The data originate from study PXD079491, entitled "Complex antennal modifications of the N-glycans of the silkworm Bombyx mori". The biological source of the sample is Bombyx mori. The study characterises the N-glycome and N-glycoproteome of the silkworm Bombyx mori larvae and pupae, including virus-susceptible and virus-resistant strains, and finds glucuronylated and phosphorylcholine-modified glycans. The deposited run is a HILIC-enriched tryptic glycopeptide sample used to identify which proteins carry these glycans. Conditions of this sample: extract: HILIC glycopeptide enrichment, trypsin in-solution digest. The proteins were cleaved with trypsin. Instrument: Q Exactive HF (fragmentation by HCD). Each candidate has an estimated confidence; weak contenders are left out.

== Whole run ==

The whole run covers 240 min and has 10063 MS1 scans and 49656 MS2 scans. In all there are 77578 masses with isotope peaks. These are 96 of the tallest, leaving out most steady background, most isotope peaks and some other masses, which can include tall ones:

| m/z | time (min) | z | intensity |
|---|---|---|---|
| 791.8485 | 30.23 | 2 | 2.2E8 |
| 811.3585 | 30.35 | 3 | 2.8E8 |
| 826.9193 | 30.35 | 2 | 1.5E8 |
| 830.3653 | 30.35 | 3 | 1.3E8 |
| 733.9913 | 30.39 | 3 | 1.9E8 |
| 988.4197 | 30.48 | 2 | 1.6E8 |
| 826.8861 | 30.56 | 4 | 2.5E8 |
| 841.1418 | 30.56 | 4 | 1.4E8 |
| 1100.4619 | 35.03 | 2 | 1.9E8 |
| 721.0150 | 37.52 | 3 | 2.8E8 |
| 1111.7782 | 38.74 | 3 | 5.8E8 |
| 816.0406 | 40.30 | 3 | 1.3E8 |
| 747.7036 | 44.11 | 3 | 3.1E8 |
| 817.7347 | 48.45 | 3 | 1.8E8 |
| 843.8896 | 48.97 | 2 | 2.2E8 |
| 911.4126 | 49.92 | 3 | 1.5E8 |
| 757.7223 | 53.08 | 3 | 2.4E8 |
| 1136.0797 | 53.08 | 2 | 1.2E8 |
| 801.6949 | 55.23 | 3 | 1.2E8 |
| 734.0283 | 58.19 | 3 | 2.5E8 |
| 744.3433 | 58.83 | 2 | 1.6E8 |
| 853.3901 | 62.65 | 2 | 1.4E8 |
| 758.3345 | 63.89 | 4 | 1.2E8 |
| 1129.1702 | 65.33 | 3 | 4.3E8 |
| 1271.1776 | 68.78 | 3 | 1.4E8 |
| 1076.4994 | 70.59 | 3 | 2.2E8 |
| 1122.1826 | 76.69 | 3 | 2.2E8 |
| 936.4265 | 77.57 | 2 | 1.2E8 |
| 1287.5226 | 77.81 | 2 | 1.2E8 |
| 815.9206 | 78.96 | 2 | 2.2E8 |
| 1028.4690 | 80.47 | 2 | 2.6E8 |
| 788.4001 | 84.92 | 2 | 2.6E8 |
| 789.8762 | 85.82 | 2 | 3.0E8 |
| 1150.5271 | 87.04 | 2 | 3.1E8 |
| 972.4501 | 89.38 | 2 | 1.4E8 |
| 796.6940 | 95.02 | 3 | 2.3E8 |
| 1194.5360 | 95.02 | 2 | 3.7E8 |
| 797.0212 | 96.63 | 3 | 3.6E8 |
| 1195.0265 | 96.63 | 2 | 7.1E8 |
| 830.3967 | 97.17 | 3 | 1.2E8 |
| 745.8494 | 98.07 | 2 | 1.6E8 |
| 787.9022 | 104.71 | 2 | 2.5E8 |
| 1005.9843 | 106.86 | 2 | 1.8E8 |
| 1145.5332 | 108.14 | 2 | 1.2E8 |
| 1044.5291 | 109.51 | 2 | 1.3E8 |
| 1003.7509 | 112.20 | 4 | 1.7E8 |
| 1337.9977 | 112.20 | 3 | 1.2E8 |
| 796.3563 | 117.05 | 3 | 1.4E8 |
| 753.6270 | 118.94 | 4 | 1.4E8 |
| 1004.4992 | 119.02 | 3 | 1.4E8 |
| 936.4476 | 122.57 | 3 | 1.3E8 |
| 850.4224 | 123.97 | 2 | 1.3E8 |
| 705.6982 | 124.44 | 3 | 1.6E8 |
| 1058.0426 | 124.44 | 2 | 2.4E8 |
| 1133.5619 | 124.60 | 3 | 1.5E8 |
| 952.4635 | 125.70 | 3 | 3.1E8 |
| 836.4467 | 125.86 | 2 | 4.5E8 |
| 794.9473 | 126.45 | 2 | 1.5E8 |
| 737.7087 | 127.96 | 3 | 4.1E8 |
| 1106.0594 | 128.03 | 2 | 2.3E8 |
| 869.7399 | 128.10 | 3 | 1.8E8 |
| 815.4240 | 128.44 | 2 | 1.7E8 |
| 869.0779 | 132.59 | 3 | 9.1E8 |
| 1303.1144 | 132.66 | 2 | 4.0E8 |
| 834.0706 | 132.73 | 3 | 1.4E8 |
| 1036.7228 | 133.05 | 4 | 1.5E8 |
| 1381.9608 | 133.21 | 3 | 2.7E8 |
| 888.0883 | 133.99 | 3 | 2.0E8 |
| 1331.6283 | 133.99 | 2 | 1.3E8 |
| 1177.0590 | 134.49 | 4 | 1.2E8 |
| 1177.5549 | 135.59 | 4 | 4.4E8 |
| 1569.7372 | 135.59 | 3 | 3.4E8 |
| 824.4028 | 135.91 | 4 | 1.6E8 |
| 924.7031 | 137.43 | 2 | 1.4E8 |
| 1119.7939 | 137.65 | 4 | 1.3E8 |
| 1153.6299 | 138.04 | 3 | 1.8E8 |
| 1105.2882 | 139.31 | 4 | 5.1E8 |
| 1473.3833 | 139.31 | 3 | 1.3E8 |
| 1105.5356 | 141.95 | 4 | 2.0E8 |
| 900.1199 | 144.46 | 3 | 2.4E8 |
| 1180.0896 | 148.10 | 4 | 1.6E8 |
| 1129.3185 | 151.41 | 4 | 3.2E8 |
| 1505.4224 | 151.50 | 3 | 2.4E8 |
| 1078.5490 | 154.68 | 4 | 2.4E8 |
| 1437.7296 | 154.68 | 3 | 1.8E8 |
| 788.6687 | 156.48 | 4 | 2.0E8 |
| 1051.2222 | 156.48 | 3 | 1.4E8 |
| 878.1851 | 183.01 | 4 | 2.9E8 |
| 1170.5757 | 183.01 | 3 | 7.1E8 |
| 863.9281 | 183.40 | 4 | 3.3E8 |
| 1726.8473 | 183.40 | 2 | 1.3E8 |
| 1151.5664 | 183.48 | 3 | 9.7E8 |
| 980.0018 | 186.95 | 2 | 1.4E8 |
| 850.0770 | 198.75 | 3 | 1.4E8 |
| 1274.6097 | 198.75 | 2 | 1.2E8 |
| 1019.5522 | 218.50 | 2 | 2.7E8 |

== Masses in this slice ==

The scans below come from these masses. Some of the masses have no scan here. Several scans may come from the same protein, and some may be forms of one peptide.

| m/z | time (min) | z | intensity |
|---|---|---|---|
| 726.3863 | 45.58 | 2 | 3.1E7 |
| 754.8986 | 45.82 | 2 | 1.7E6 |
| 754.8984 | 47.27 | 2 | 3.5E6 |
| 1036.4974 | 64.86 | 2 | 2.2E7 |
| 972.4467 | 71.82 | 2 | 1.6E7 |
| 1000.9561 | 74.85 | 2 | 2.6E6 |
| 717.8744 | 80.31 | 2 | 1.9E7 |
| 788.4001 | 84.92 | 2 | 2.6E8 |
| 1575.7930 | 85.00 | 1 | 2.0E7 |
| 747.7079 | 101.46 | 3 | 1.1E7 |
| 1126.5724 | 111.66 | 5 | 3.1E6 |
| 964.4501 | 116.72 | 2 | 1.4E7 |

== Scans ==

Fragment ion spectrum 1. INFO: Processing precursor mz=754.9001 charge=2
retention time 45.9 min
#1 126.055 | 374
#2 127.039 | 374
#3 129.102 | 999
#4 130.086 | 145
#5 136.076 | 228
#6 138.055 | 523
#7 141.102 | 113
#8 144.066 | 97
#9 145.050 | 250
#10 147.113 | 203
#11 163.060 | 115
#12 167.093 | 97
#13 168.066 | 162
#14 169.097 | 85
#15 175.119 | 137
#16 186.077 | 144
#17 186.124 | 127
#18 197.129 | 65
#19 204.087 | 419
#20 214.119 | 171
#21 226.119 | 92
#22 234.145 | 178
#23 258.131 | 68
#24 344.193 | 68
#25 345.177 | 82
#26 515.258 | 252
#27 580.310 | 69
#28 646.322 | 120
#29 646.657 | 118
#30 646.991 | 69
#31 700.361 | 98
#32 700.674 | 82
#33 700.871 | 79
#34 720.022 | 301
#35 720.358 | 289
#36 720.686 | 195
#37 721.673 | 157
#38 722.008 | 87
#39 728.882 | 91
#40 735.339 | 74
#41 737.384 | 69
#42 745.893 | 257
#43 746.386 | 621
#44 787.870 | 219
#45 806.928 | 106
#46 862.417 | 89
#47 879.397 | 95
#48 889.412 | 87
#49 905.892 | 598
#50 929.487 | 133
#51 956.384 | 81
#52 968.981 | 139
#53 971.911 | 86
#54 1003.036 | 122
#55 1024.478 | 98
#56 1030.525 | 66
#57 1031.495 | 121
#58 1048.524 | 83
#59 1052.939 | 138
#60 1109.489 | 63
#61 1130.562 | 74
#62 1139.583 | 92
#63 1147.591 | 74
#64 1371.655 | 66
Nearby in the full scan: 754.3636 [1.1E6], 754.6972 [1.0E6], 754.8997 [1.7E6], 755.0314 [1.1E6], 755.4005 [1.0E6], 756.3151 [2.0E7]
Interpretation: QLQH[+57.0215]QLNEVQSK
P(correct): 0.30
Other possibilities: QLQHQLNE[+57.0215]VQSK 0.05; something else 0.65
The fragments leave the site open.
From: Myosin heavy chain, muscle (A0A8R2QYX1), if the peptide is right
Annotated peaks under the best match: 147.113 is y1+ | 234.145 is y2+ | 1139.583 is y9+ | 1048.524 is b8+ | 1147.591 is b9+ | 129.102 is y1-H2O+ | 130.086 is y1-NH3+ | 344.193 is y3-H2O+ | 345.177 is y3-NH3+ | 1031.495 is b8-NH3+ | 1130.562 is b9-NH3+ | 745.893 is precursor-H2O++ | 746.386 is precursor-NH3++

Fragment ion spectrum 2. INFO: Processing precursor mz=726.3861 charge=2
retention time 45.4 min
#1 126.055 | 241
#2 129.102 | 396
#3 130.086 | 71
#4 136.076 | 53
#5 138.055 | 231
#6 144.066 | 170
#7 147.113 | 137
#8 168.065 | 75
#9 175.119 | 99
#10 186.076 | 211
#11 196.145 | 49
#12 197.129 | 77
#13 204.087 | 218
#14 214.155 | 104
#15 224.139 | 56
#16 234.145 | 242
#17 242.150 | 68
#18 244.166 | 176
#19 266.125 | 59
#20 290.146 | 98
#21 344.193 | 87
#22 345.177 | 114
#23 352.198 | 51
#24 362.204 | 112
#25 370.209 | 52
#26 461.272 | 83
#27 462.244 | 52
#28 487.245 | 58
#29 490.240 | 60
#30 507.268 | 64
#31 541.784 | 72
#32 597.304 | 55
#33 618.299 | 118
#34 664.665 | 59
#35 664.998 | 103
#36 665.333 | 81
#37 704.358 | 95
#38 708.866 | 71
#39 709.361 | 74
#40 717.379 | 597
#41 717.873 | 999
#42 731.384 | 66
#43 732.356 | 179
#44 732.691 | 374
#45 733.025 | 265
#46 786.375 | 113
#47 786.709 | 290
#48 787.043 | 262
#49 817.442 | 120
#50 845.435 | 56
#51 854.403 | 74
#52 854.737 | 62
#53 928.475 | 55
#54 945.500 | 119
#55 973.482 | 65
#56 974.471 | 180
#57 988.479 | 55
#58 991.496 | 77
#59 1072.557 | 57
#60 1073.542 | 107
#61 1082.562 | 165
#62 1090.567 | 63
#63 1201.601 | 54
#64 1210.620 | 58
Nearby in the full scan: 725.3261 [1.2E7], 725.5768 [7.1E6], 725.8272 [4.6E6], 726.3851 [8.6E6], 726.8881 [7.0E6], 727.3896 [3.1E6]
Interpretation: QLQHQLNEVQSK
P(correct): 0.99
From: Myosin heavy chain, muscle (A0A8R2QYX1)
Annotated peaks: 147.113 is y1+ | 234.145 is y2+ | 362.204 is y3+ | 461.272 is y4+ | 704.358 is y6+ | 817.442 is y7+ | 945.500 is y8+ | 1082.562 is y9+ | 541.784 is y9++ | 1210.620 is y10+ | 242.150 is b2+ | 370.209 is b3+ | 507.268 is b4+ | 991.496 is b8+ | 1090.567 is b9+ | 129.102 is y1-H2O+ | 130.086 is y1-NH3+ | 344.193 is y3-H2O+ | 345.177 is y3-NH3+ | 928.475 is y8-NH3+ | 597.304 is y10-NH3++ | 224.139 is b2-H2O+ | 352.198 is b3-H2O+ | 490.240 is b4-NH3+ | 618.299 is b5-NH3+ | 731.384 is b6-NH3+ | 845.435 is b7-NH3+ | 973.482 is b8-H2O+ | 974.471 is b8-NH3+ | 487.245 is b8-H2O++ | 1072.557 is b9-H2O+ | 1073.542 is b9-NH3+ | 1201.601 is b10-NH3+ | 214.155 is a2+ | 717.379 is precursor-H2O++ | 717.873 is precursor-NH3++ | 266.125 is QH internal

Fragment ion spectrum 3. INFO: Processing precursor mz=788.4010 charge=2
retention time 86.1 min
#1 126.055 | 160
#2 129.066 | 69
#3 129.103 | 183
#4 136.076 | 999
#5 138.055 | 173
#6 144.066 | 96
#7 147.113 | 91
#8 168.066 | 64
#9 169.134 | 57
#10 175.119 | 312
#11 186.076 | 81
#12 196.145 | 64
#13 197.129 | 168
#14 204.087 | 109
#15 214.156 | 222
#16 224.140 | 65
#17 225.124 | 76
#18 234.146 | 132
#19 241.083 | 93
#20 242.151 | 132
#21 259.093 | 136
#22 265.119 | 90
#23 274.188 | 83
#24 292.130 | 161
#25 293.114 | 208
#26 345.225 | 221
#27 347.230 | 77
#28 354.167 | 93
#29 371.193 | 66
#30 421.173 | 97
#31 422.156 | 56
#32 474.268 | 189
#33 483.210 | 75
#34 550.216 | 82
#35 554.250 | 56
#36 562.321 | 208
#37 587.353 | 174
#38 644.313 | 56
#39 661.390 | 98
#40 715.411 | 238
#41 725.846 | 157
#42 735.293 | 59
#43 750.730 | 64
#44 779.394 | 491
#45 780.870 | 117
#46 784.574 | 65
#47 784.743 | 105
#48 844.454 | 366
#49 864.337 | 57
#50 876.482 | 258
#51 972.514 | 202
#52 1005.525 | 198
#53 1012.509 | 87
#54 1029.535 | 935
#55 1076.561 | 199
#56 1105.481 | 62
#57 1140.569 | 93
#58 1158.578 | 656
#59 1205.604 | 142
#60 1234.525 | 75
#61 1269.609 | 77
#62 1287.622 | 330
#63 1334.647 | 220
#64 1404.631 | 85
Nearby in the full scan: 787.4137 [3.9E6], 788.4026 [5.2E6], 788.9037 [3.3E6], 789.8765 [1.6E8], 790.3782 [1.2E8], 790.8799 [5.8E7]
Interpretation: QLEEAESQVSQLSK
P(correct): 0.99
From: Myosin heavy chain, muscle (A0A8R2QYX1)
Annotated peaks: 147.113 is y1+ | 234.146 is y2+ | 347.230 is y3+ | 562.321 is y5+ | 661.390 is y6+ | 876.482 is y8+ | 1005.525 is y9+ | 1076.561 is y10+ | 1205.604 is y11+ | 1334.647 is y12+ | 242.151 is b2+ | 371.193 is b3+ | 129.103 is y1-H2O+ | 224.140 is b2-H2O+ | 225.124 is b2-NH3+ | 354.167 is b3-NH3+ | 483.210 is b4-NH3+ | 554.250 is b5-NH3+ | 214.156 is a2+ | 779.394 is precursor-H2O++

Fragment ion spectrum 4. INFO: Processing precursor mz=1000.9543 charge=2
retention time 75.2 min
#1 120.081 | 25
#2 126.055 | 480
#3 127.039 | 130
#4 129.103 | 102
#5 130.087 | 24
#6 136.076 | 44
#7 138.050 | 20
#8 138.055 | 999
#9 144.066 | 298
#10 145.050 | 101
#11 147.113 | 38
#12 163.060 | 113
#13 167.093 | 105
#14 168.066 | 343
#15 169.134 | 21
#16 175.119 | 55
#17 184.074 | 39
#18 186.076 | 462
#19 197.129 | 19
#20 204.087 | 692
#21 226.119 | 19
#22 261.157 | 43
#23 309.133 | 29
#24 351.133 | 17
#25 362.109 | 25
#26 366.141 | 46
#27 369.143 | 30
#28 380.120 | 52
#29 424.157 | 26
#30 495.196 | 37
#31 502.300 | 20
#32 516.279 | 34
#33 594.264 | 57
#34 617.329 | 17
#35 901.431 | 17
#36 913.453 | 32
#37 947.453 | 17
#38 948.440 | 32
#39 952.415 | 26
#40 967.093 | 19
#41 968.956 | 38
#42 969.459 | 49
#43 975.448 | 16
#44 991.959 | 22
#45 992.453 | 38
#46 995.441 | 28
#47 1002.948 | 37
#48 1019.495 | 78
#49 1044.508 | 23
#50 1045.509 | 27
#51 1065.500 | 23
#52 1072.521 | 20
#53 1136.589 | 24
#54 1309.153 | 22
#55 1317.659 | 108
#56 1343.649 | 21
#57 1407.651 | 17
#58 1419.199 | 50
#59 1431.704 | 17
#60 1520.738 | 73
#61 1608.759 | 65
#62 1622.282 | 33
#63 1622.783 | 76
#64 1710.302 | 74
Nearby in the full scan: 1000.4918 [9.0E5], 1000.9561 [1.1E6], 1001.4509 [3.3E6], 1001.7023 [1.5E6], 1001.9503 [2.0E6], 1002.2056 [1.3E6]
Interpretation: [+57.0215]-HNDAVSEM[+15.9949]GEQLDQLNK
P(correct): 0.35
Other possibilities: something else 0.65
From: Myosin heavy chain, muscle (A0A8R2QYX1), if the peptide is right
Annotated peaks: 147.113 is y1+ | 261.157 is y2+ | 502.300 is y4+ | 617.329 is y5+ | 1407.651 is y12+ | 309.133 is b2+ | 424.157 is b3+ | 495.196 is b4+ | 594.264 is b5+ | 129.103 is y1-H2O+ | 130.087 is y1-NH3+ | 1343.649 is y12-CH4SO+ | 167.093 is a1+ | 968.956 is precursor-CH4SO++ | 991.959 is precursor-H2O++ | 969.459 is precursor-CH4SO++ isotope | 992.453 is precursor-H2O++ isotope

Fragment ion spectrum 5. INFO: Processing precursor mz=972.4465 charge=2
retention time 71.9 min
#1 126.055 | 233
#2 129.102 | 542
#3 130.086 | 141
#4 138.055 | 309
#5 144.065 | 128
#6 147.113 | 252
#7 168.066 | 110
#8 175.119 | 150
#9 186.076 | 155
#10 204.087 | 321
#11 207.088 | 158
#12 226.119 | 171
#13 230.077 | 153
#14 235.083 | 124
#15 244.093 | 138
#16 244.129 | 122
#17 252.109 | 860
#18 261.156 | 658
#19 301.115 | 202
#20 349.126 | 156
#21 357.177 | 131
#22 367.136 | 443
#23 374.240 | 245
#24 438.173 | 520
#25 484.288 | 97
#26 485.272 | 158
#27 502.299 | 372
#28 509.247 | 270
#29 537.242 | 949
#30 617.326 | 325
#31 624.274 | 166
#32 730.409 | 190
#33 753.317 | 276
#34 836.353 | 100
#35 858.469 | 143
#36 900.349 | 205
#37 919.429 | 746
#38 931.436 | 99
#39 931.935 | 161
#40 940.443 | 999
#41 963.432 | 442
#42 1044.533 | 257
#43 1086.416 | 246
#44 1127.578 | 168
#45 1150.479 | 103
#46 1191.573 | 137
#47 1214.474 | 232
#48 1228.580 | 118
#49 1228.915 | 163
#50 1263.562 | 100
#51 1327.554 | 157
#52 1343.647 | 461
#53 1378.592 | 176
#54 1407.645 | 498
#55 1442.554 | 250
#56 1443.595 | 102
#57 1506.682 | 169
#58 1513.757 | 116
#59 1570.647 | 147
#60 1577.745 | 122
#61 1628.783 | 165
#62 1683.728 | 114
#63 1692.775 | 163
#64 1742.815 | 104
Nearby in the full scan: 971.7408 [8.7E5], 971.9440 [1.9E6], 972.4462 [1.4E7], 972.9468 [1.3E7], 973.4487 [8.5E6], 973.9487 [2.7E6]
Interpretation: HNDAVSEM[+15.9949]GEQLDQLNK
P(correct): 0.99
From: Myosin heavy chain, muscle (A0A8R2QYX1)
Annotated peaks: 147.113 is y1+ | 261.156 is y2+ | 374.240 is y3+ | 502.299 is y4+ | 617.326 is y5+ | 730.409 is y6+ | 858.469 is y7+ | 1044.533 is y9+ | 1191.573 is y10+ | 1407.645 is y12+ | 1577.745 is y14+ | 1692.775 is y15+ | 252.109 is b2+ | 367.136 is b3+ | 438.173 is b4+ | 537.242 is b5+ | 624.274 is b6+ | 753.317 is b7+ | 900.349 is b8+ | 1086.416 is b10+ | 1214.474 is b11+ | 1327.554 is b12+ | 1570.647 is b14+ | 1683.728 is b15+ | 129.102 is y1-H2O+ | 130.086 is y1-NH3+ | 244.129 is y2-NH3+ | 484.288 is y4-H2O+ | 485.272 is y4-NH3+ | 1343.647 is y12-CH4SO+ | 1513.757 is y14-CH4SO+ | 1628.783 is y15-CH4SO+ | 1742.815 is y16-CH4SO+ | 235.083 is b2-NH3+ | 349.126 is b3-H2O+ | 836.353 is b8-CH4SO+ | 1150.479 is b11-CH4SO+ | 1263.562 is b12-CH4SO+ | 1378.592 is b13-CH4SO+ | 509.247 is a5+ | 940.443 is precursor-CH4SO++ | 963.432 is precursor-H2O++ | 230.077 is ND internal | 244.093 is DQ internal | 301.115 is NDA internal | 357.177 is QLD internal

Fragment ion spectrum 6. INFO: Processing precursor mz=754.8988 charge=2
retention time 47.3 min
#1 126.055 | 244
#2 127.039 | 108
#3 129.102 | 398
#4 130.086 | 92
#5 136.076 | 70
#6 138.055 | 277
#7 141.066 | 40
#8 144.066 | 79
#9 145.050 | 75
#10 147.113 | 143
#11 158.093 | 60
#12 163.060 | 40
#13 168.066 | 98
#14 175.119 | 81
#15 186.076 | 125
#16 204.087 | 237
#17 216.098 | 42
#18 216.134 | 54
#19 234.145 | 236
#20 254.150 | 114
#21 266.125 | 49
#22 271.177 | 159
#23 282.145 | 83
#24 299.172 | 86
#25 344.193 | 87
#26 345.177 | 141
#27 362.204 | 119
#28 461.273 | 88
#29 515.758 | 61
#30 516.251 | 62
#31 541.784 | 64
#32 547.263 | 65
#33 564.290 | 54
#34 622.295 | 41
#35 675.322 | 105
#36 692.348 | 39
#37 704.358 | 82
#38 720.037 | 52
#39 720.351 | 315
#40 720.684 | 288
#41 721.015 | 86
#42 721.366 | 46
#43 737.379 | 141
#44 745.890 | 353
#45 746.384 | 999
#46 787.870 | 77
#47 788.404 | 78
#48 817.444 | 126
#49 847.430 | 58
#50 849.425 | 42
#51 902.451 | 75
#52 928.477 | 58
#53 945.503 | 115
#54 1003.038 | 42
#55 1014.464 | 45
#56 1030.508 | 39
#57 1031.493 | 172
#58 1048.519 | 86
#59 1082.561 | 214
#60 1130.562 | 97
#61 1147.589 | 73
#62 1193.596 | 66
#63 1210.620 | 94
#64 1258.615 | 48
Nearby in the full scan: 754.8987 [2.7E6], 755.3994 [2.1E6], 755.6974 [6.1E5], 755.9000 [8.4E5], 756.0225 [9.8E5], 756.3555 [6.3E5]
Interpretation: unidentified

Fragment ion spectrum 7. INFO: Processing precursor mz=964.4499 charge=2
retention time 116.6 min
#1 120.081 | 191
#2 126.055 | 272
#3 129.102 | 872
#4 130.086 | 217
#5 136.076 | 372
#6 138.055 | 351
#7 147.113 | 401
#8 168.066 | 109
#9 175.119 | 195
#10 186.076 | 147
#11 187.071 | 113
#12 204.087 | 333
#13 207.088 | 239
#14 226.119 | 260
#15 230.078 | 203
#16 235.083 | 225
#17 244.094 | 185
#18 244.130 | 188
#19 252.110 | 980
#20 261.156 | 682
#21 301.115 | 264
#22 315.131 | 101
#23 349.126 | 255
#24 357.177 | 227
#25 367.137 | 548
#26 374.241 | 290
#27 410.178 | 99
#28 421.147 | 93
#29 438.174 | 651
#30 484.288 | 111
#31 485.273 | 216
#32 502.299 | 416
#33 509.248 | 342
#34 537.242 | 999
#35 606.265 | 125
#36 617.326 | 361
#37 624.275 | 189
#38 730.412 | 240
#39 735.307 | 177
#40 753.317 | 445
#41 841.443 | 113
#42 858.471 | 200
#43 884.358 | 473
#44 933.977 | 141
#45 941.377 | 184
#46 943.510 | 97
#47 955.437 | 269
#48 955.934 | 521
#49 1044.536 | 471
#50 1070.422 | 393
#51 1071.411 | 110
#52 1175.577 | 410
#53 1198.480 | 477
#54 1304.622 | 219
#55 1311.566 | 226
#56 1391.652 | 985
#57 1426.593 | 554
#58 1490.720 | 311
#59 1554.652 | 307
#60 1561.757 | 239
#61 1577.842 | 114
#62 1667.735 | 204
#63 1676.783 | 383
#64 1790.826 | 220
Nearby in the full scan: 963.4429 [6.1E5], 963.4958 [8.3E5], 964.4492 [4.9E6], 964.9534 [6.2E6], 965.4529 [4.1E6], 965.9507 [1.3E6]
Compared with scan 5, this peptide measures about 15.99 Da lighter. Shared peaks include that scan's y1+, y2+, y3+, y4+, y5+, y6+, y7+ and y9+. Shifted by that mass: scan 5's b8+ to 884.358, b10+ to 1070.422, b11+ to 1198.480, b12+ to 1311.566, b14+ to 1554.652.
Interpretation: HNDAVSEMGEQLDQLNK
P(correct): 0.99
From: Myosin heavy chain, muscle (A0A8R2QYX1)
Annotated peaks: 147.113 is y1+ | 261.156 is y2+ | 374.241 is y3+ | 502.299 is y4+ | 617.326 is y5+ | 730.412 is y6+ | 858.471 is y7+ | 1044.536 is y9+ | 1175.577 is y10+ | 1304.622 is y11+ | 1391.652 is y12+ | 1490.720 is y13+ | 1561.757 is y14+ | 1676.783 is y15+ | 1790.826 is y16+ | 252.110 is b2+ | 367.137 is b3+ | 438.174 is b4+ | 537.242 is b5+ | 624.275 is b6+ | 753.317 is b7+ | 884.358 is b8+ | 941.377 is b9+ | 1070.422 is b10+ | 1198.480 is b11+ | 1311.566 is b12+ | 1426.593 is b13+ | 1554.652 is b14+ | 1667.735 is b15+ | 129.102 is y1-H2O+ | 130.086 is y1-NH3+ | 244.130 is y2-NH3+ | 484.288 is y4-H2O+ | 485.273 is y4-NH3+ | 841.443 is y7-NH3+ | 235.083 is b2-NH3+ | 349.126 is b3-H2O+ | 421.147 is b4-NH3+ | 606.265 is b6-H2O+ | 735.307 is b7-H2O+ | 410.178 is a4+ | 509.248 is a5+ | 955.437 is precursor-H2O++ | 955.934 is precursor-NH3++ | 187.071 is DA internal | 230.078 is ND internal | 244.094 is DQ internal | 301.115 is NDA internal | 315.131 is GEQ internal | 357.177 is QLD internal

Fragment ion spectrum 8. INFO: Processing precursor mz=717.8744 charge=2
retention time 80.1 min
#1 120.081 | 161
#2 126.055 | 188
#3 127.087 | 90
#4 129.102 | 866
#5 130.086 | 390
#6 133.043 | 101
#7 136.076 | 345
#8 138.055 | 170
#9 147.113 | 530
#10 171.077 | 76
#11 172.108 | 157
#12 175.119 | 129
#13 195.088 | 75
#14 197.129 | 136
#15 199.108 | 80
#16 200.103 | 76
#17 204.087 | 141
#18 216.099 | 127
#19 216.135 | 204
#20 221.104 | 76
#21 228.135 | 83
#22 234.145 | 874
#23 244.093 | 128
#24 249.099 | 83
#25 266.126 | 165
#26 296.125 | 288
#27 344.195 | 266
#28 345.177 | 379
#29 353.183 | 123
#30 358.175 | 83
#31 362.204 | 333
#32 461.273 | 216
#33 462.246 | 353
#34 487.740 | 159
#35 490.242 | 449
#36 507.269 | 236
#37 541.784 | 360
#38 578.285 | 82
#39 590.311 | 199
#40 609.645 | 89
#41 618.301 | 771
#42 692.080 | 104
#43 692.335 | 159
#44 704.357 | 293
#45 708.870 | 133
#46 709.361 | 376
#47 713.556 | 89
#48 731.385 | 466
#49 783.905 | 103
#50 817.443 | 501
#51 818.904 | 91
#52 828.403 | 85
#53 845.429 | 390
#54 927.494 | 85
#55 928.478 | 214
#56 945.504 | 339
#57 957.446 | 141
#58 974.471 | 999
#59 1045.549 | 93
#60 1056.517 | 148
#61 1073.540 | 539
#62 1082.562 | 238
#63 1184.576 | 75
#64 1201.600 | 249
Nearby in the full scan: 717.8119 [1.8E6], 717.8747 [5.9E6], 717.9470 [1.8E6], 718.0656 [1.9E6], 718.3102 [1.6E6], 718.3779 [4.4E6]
Relative to scan 2, this peptide measures about 17.02 Da lighter. Shared peaks include that scan's y2+, y3+, y4+, y6+, y7+, y8+, y9+ and y9++. Shifted by that mass: scan 2's b3+ to 353.183, b4+ to 490.242, b8+ to 974.471, b9+ to 1073.540.
Interpretation: [-17.0265]-QLQHQLNEVQSK
P(correct): 0.99
From: Myosin heavy chain, muscle (A0A8R2QYX1)
Annotated peaks: 147.113 is y1+ | 234.145 is y2+ | 362.204 is y3+ | 461.273 is y4+ | 590.311 is y5+ | 704.357 is y6+ | 817.443 is y7+ | 945.504 is y8+ | 1082.562 is y9+ | 541.784 is y9++ | 353.183 is b3+ | 490.242 is b4+ | 618.301 is b5+ | 731.385 is b6+ | 845.429 is b7+ | 974.471 is b8+ | 487.740 is b8++ | 1073.540 is b9+ | 1201.600 is b10+ | 129.102 is y1-H2O+ | 130.086 is y1-NH3+ | 216.135 is y2-H2O+ | 344.195 is y3-H2O+ | 345.177 is y3-NH3+ | 927.494 is y8-H2O+ | 928.478 is y8-NH3+ | 828.403 is b7-NH3+ | 957.446 is b8-NH3+ | 1056.517 is b9-NH3+ | 1184.576 is b10-NH3+ | 197.129 is a2+ | 462.246 is a4+ | 1045.549 is a9+ | 708.870 is precursor-H2O++ | 709.361 is precursor-NH3++ | 216.099 is QS internal | 228.135 is LN internal | 244.093 is NE internal | 266.126 is QH internal | 507.269 is LQHQ internal

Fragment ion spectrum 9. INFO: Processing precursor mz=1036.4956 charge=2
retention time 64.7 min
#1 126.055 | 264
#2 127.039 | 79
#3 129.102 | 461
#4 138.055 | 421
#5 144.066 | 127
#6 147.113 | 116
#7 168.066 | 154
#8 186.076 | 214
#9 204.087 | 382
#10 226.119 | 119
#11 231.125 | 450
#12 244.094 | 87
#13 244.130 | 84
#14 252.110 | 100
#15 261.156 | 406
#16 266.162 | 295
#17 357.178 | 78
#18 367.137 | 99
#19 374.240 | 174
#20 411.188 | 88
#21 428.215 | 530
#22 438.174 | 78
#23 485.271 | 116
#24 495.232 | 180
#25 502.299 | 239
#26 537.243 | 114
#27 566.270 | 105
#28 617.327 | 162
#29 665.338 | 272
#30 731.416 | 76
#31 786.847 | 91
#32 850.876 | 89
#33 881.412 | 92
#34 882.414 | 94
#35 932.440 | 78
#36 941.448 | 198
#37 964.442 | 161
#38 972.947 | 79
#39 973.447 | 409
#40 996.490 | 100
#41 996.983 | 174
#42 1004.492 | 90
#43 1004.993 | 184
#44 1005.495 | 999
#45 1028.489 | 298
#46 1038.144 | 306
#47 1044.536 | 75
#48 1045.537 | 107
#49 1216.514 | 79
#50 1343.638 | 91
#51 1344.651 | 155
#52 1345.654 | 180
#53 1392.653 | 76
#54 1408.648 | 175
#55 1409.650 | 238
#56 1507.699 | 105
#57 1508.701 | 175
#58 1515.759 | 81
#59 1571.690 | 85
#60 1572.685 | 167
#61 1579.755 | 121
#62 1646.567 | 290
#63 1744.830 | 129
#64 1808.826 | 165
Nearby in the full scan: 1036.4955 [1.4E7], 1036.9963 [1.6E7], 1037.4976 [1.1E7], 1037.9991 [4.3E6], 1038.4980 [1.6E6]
Against scan 5, the neutral mass is about 128.10 Da heavier. Recurring here: that scan's y1+, y2+, y3+, y4+, y5+ and y9+. Moved by the same mass: that scan's b3+ to 495.232 (b4+ here), b4+ to 566.270 (b5+ here), b5+ to 665.338 (b6+ here), b7+ to 881.412 (b8+ here).
Interpretation: KHNDAVSEM[+15.9949]GEQLDQLNK
P(correct): 0.99
From: Myosin heavy chain, muscle (A0A8R2QYX1)
Annotated peaks: 147.113 is y1+ | 261.156 is y2+ | 374.240 is y3+ | 502.299 is y4+ | 617.327 is y5+ | 1044.536 is y9+ | 266.162 is b2+ | 495.232 is b4+ | 566.270 is b5+ | 665.338 is b6+ | 881.412 is b8+ | 129.102 is y1-H2O+ | 244.130 is y2-NH3+ | 485.271 is y4-NH3+ | 1343.638 is y12-CH4SO+ | 1004.492 is precursor-CH4SO++ | 882.414 is b8+ isotope | 1004.993 is precursor-CH4SO++ isotope

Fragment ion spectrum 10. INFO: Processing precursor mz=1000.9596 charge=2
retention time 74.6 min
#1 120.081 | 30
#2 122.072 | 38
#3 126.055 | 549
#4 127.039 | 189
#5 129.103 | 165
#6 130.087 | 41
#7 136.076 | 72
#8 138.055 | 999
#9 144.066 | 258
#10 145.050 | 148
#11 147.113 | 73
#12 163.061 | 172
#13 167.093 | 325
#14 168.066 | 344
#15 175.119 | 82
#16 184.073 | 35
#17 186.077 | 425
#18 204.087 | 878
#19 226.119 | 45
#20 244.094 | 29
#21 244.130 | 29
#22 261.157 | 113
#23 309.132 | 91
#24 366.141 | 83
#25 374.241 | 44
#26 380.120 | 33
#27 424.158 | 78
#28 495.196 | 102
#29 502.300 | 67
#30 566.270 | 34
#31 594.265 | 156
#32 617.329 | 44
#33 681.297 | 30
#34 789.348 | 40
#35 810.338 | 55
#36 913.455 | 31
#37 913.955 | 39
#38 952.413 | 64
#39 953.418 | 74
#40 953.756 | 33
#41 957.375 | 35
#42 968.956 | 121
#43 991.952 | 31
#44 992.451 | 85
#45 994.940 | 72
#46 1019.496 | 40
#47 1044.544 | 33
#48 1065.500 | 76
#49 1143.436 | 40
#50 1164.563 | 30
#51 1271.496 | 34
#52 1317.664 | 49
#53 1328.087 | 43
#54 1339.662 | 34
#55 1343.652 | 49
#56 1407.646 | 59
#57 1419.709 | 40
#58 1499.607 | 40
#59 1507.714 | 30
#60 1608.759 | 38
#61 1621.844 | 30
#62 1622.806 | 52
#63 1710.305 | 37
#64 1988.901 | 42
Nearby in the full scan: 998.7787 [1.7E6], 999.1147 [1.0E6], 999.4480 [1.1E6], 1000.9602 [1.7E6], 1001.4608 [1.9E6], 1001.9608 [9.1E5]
Against scan 5, the neutral mass is about 57.03 Da heavier. Recurring here: scan 5's y1+, y2+, y3+, y4+, y5+, y9+ and y12+. Moved by the same mass: that scan's b2+ to 309.132, b3+ to 424.158, b4+ to 495.196, b5+ to 594.265, b6+ to 681.297.
Interpretation: [+57.0215]-HNDAVSEM[+15.9949]GEQLDQLNK
P(correct): 0.60
Other possibilities: H[+57.0215]NDAVSEM[+15.9949]GEQLDQLNK 0.15; something else 0.25
The fragments leave the site open.
From: Myosin heavy chain, muscle (A0A8R2QYX1), if the peptide is right
Annotated peaks under the best match: 147.113 is y1+ | 261.157 is y2+ | 374.241 is y3+ | 502.300 is y4+ | 617.329 is y5+ | 1044.544 is y9+ | 1407.646 is y12+ | 309.132 is b2+ | 424.158 is b3+ | 495.196 is b4+ | 594.265 is b5+ | 681.297 is b6+ | 810.338 is b7+ | 957.375 is b8+ | 1143.436 is b10+ | 1271.496 is b11+ | 1499.607 is b13+ | 129.103 is y1-H2O+ | 130.087 is y1-NH3+ | 244.130 is y2-NH3+ | 1343.652 is y12-CH4SO+ | 167.093 is a1+ | 566.270 is a5+ | 968.956 is precursor-CH4SO++ | 991.952 is precursor-H2O++ | 992.451 is precursor-NH3++

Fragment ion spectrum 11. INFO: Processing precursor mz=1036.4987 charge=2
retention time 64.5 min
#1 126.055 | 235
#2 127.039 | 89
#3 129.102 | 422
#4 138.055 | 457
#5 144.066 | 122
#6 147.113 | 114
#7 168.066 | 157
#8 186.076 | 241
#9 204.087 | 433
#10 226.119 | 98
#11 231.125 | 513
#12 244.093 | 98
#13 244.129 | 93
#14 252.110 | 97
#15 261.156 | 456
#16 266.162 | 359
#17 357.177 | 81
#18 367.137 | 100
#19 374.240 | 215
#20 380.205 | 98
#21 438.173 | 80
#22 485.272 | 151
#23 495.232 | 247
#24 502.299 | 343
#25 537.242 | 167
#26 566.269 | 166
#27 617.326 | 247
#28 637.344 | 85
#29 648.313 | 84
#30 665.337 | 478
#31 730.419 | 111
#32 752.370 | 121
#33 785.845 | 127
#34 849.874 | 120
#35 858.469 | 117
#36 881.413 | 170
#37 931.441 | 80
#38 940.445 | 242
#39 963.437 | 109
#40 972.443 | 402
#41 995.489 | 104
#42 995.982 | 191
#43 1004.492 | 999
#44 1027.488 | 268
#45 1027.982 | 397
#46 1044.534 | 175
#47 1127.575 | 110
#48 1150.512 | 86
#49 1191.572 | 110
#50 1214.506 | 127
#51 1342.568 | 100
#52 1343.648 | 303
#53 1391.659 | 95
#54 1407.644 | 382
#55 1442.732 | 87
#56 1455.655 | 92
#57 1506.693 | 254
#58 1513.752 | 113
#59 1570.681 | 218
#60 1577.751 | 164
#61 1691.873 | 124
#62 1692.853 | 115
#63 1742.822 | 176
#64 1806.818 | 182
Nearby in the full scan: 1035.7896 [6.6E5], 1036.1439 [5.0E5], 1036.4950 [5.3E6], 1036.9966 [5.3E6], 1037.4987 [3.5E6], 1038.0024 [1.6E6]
Same precursor as scan 9 and at about the same time. The peaks in common include that scan's b6+, b8+, y1+, y2+, y3+, y4+, y5+ and y9+.
Interpretation: KHNDAVSEM[+15.9949]GEQLDQLNK
P(correct): 0.99
From: Myosin heavy chain, muscle (A0A8R2QYX1)
Annotated peaks: 147.113 is y1+ | 261.156 is y2+ | 374.240 is y3+ | 502.299 is y4+ | 617.326 is y5+ | 858.469 is y7+ | 1044.534 is y9+ | 1191.572 is y10+ | 1407.644 is y12+ | 1577.751 is y14+ | 1806.818 is y16+ | 972.443 is y17++ | 266.162 is b2+ | 380.205 is b3+ | 495.232 is b4+ | 566.269 is b5+ | 665.337 is b6+ | 752.370 is b7+ | 881.413 is b8+ | 1214.506 is b11+ | 1342.568 is b12+ | 1455.655 is b13+ | 1570.681 is b14+ | 785.845 is b14++ | 849.874 is b15++ | 963.437 is b17++ | 129.102 is y1-H2O+ | 244.129 is y2-NH3+ | 485.272 is y4-NH3+ | 1127.575 is y10-CH4SO+ | 1343.648 is y12-CH4SO+ | 1513.752 is y14-CH4SO+ | 1742.822 is y16-CH4SO+ | 940.445 is y17-CH4SO++ | 648.313 is b6-NH3+ | 1150.512 is b11-CH4SO+ | 1391.659 is b13-CH4SO+ | 1506.693 is b14-CH4SO+ | 637.344 is a6+ | 1004.492 is precursor-CH4SO++ | 1027.488 is precursor-H2O++ | 1027.982 is precursor-NH3++ | 244.093 is DQ internal | 252.110 is HN internal | 357.177 is QLD internal | 367.137 is HND internal | 438.173 is HNDA internal

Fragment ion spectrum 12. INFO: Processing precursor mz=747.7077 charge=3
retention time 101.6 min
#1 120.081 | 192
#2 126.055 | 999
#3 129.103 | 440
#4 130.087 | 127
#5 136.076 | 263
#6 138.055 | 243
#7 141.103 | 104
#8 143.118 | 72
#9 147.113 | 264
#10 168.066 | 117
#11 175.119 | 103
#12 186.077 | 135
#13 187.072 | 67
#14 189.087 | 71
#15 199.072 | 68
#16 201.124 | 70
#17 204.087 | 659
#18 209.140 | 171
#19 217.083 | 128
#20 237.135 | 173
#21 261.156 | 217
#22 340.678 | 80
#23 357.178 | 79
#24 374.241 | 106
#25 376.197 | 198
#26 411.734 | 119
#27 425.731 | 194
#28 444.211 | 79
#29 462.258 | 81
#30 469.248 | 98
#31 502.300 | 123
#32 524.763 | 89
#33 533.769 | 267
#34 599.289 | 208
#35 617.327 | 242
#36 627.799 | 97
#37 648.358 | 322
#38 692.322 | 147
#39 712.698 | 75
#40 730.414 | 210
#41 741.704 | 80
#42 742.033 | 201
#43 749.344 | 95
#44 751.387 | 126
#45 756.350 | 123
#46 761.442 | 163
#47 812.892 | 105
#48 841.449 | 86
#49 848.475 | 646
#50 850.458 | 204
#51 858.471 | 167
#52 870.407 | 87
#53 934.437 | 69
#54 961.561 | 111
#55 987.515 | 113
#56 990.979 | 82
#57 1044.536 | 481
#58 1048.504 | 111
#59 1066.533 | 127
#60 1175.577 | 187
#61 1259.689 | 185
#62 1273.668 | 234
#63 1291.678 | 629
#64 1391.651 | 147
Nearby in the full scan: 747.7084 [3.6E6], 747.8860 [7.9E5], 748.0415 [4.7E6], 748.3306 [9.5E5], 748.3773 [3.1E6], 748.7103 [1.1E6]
Interpretation: KKH[+57.0215]NDAVSEMGEQLDQLNK
P(correct): 0.35
Other possibilities: [+57.0215]-KKHNDAVSEMGEQLDQLNK 0.20; KKHND[+57.0215]AVSEMGEQLDQLNK 0.05; KK[+57.0215]HNDAVSEMGEQLDQLNK 0.05; something else 0.35
The fragments leave the site open.
From: Myosin heavy chain, muscle (A0A8R2QYX1), if the peptide is right
Annotated peaks under the best match: 147.113 is y1+ | 261.156 is y2+ | 374.241 is y3+ | 502.300 is y4+ | 617.327 is y5+ | 730.414 is y6+ | 858.471 is y7+ | 987.515 is y8+ | 1044.536 is y9+ | 1175.577 is y10+ | 1391.651 is y12+ | 129.103 is b2++ | 340.678 is b5++ | 751.387 is b6+ | 376.197 is b6++ | 850.458 is b7+ | 425.731 is b7++ | 469.248 is b8++ | 1066.533 is b9+ | 533.769 is b9++ | 599.289 is b10++ | 627.799 is b11++ | 692.322 is b12++ | 756.350 is b13++ | 812.892 is b14++ | 870.407 is b15++ | 934.437 is b16++ | 990.979 is b17++ | 130.087 is y1-NH3+ | 841.449 is y7-NH3+ | 524.763 is b9-H2O++ | 741.704 is precursor-H2O+++ | 742.033 is precursor-NH3+++ | 187.072 is DA internal | 189.087 is SE-CO internal | 199.072 is SE-H2O internal | 217.083 is SE internal | 357.178 is QLD internal

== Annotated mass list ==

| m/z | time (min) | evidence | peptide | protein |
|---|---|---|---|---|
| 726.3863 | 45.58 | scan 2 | QLQHQLNEVQSK | Myosin heavy chain, muscle (A0A8R2QYX1) |
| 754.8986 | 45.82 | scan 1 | QLQH[+57.0215]QLNEVQSK (only a guess) | Myosin heavy chain, muscle (A0A8R2QYX1), if the peptide is right |
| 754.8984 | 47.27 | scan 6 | unlabelled | - |
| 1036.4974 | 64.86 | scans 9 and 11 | KHNDAVSEM[+15.9949]GEQLDQLNK | Myosin heavy chain, muscle (A0A8R2QYX1) |
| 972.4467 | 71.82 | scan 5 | HNDAVSEM[+15.9949]GEQLDQLNK | Myosin heavy chain, muscle (A0A8R2QYX1) |
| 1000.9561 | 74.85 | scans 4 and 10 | [+57.0215]-HNDAVSEM[+15.9949]GEQLDQLNK (uncertain) | Myosin heavy chain, muscle (A0A8R2QYX1), if the peptide is right |
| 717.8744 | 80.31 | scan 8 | [-17.0265]-QLQHQLNEVQSK | Myosin heavy chain, muscle (A0A8R2QYX1) |
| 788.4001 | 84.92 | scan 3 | QLEEAESQVSQLSK | Myosin heavy chain, muscle (A0A8R2QYX1) |
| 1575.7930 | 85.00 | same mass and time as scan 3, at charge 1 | QLEEAESQVSQLSK | Myosin heavy chain, muscle (A0A8R2QYX1) |
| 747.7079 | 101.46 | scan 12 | KKH[+57.0215]NDAVSEMGEQLDQLNK (only a guess) | Myosin heavy chain, muscle (A0A8R2QYX1), if the peptide is right |
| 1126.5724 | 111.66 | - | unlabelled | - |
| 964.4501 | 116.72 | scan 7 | HNDAVSEMGEQLDQLNK | Myosin heavy chain, muscle (A0A8R2QYX1) |

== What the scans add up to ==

- Scans 2, 3, 5, 7, 8, 9 and 11: 4 peptides of Myosin heavy chain, muscle (A0A8R2QYX1). These scans cover residues 1200-1217, 1256-1267 and 1295-1308 of its 1967 residues. Scans 1, 4, 10 and 12 may belong here too.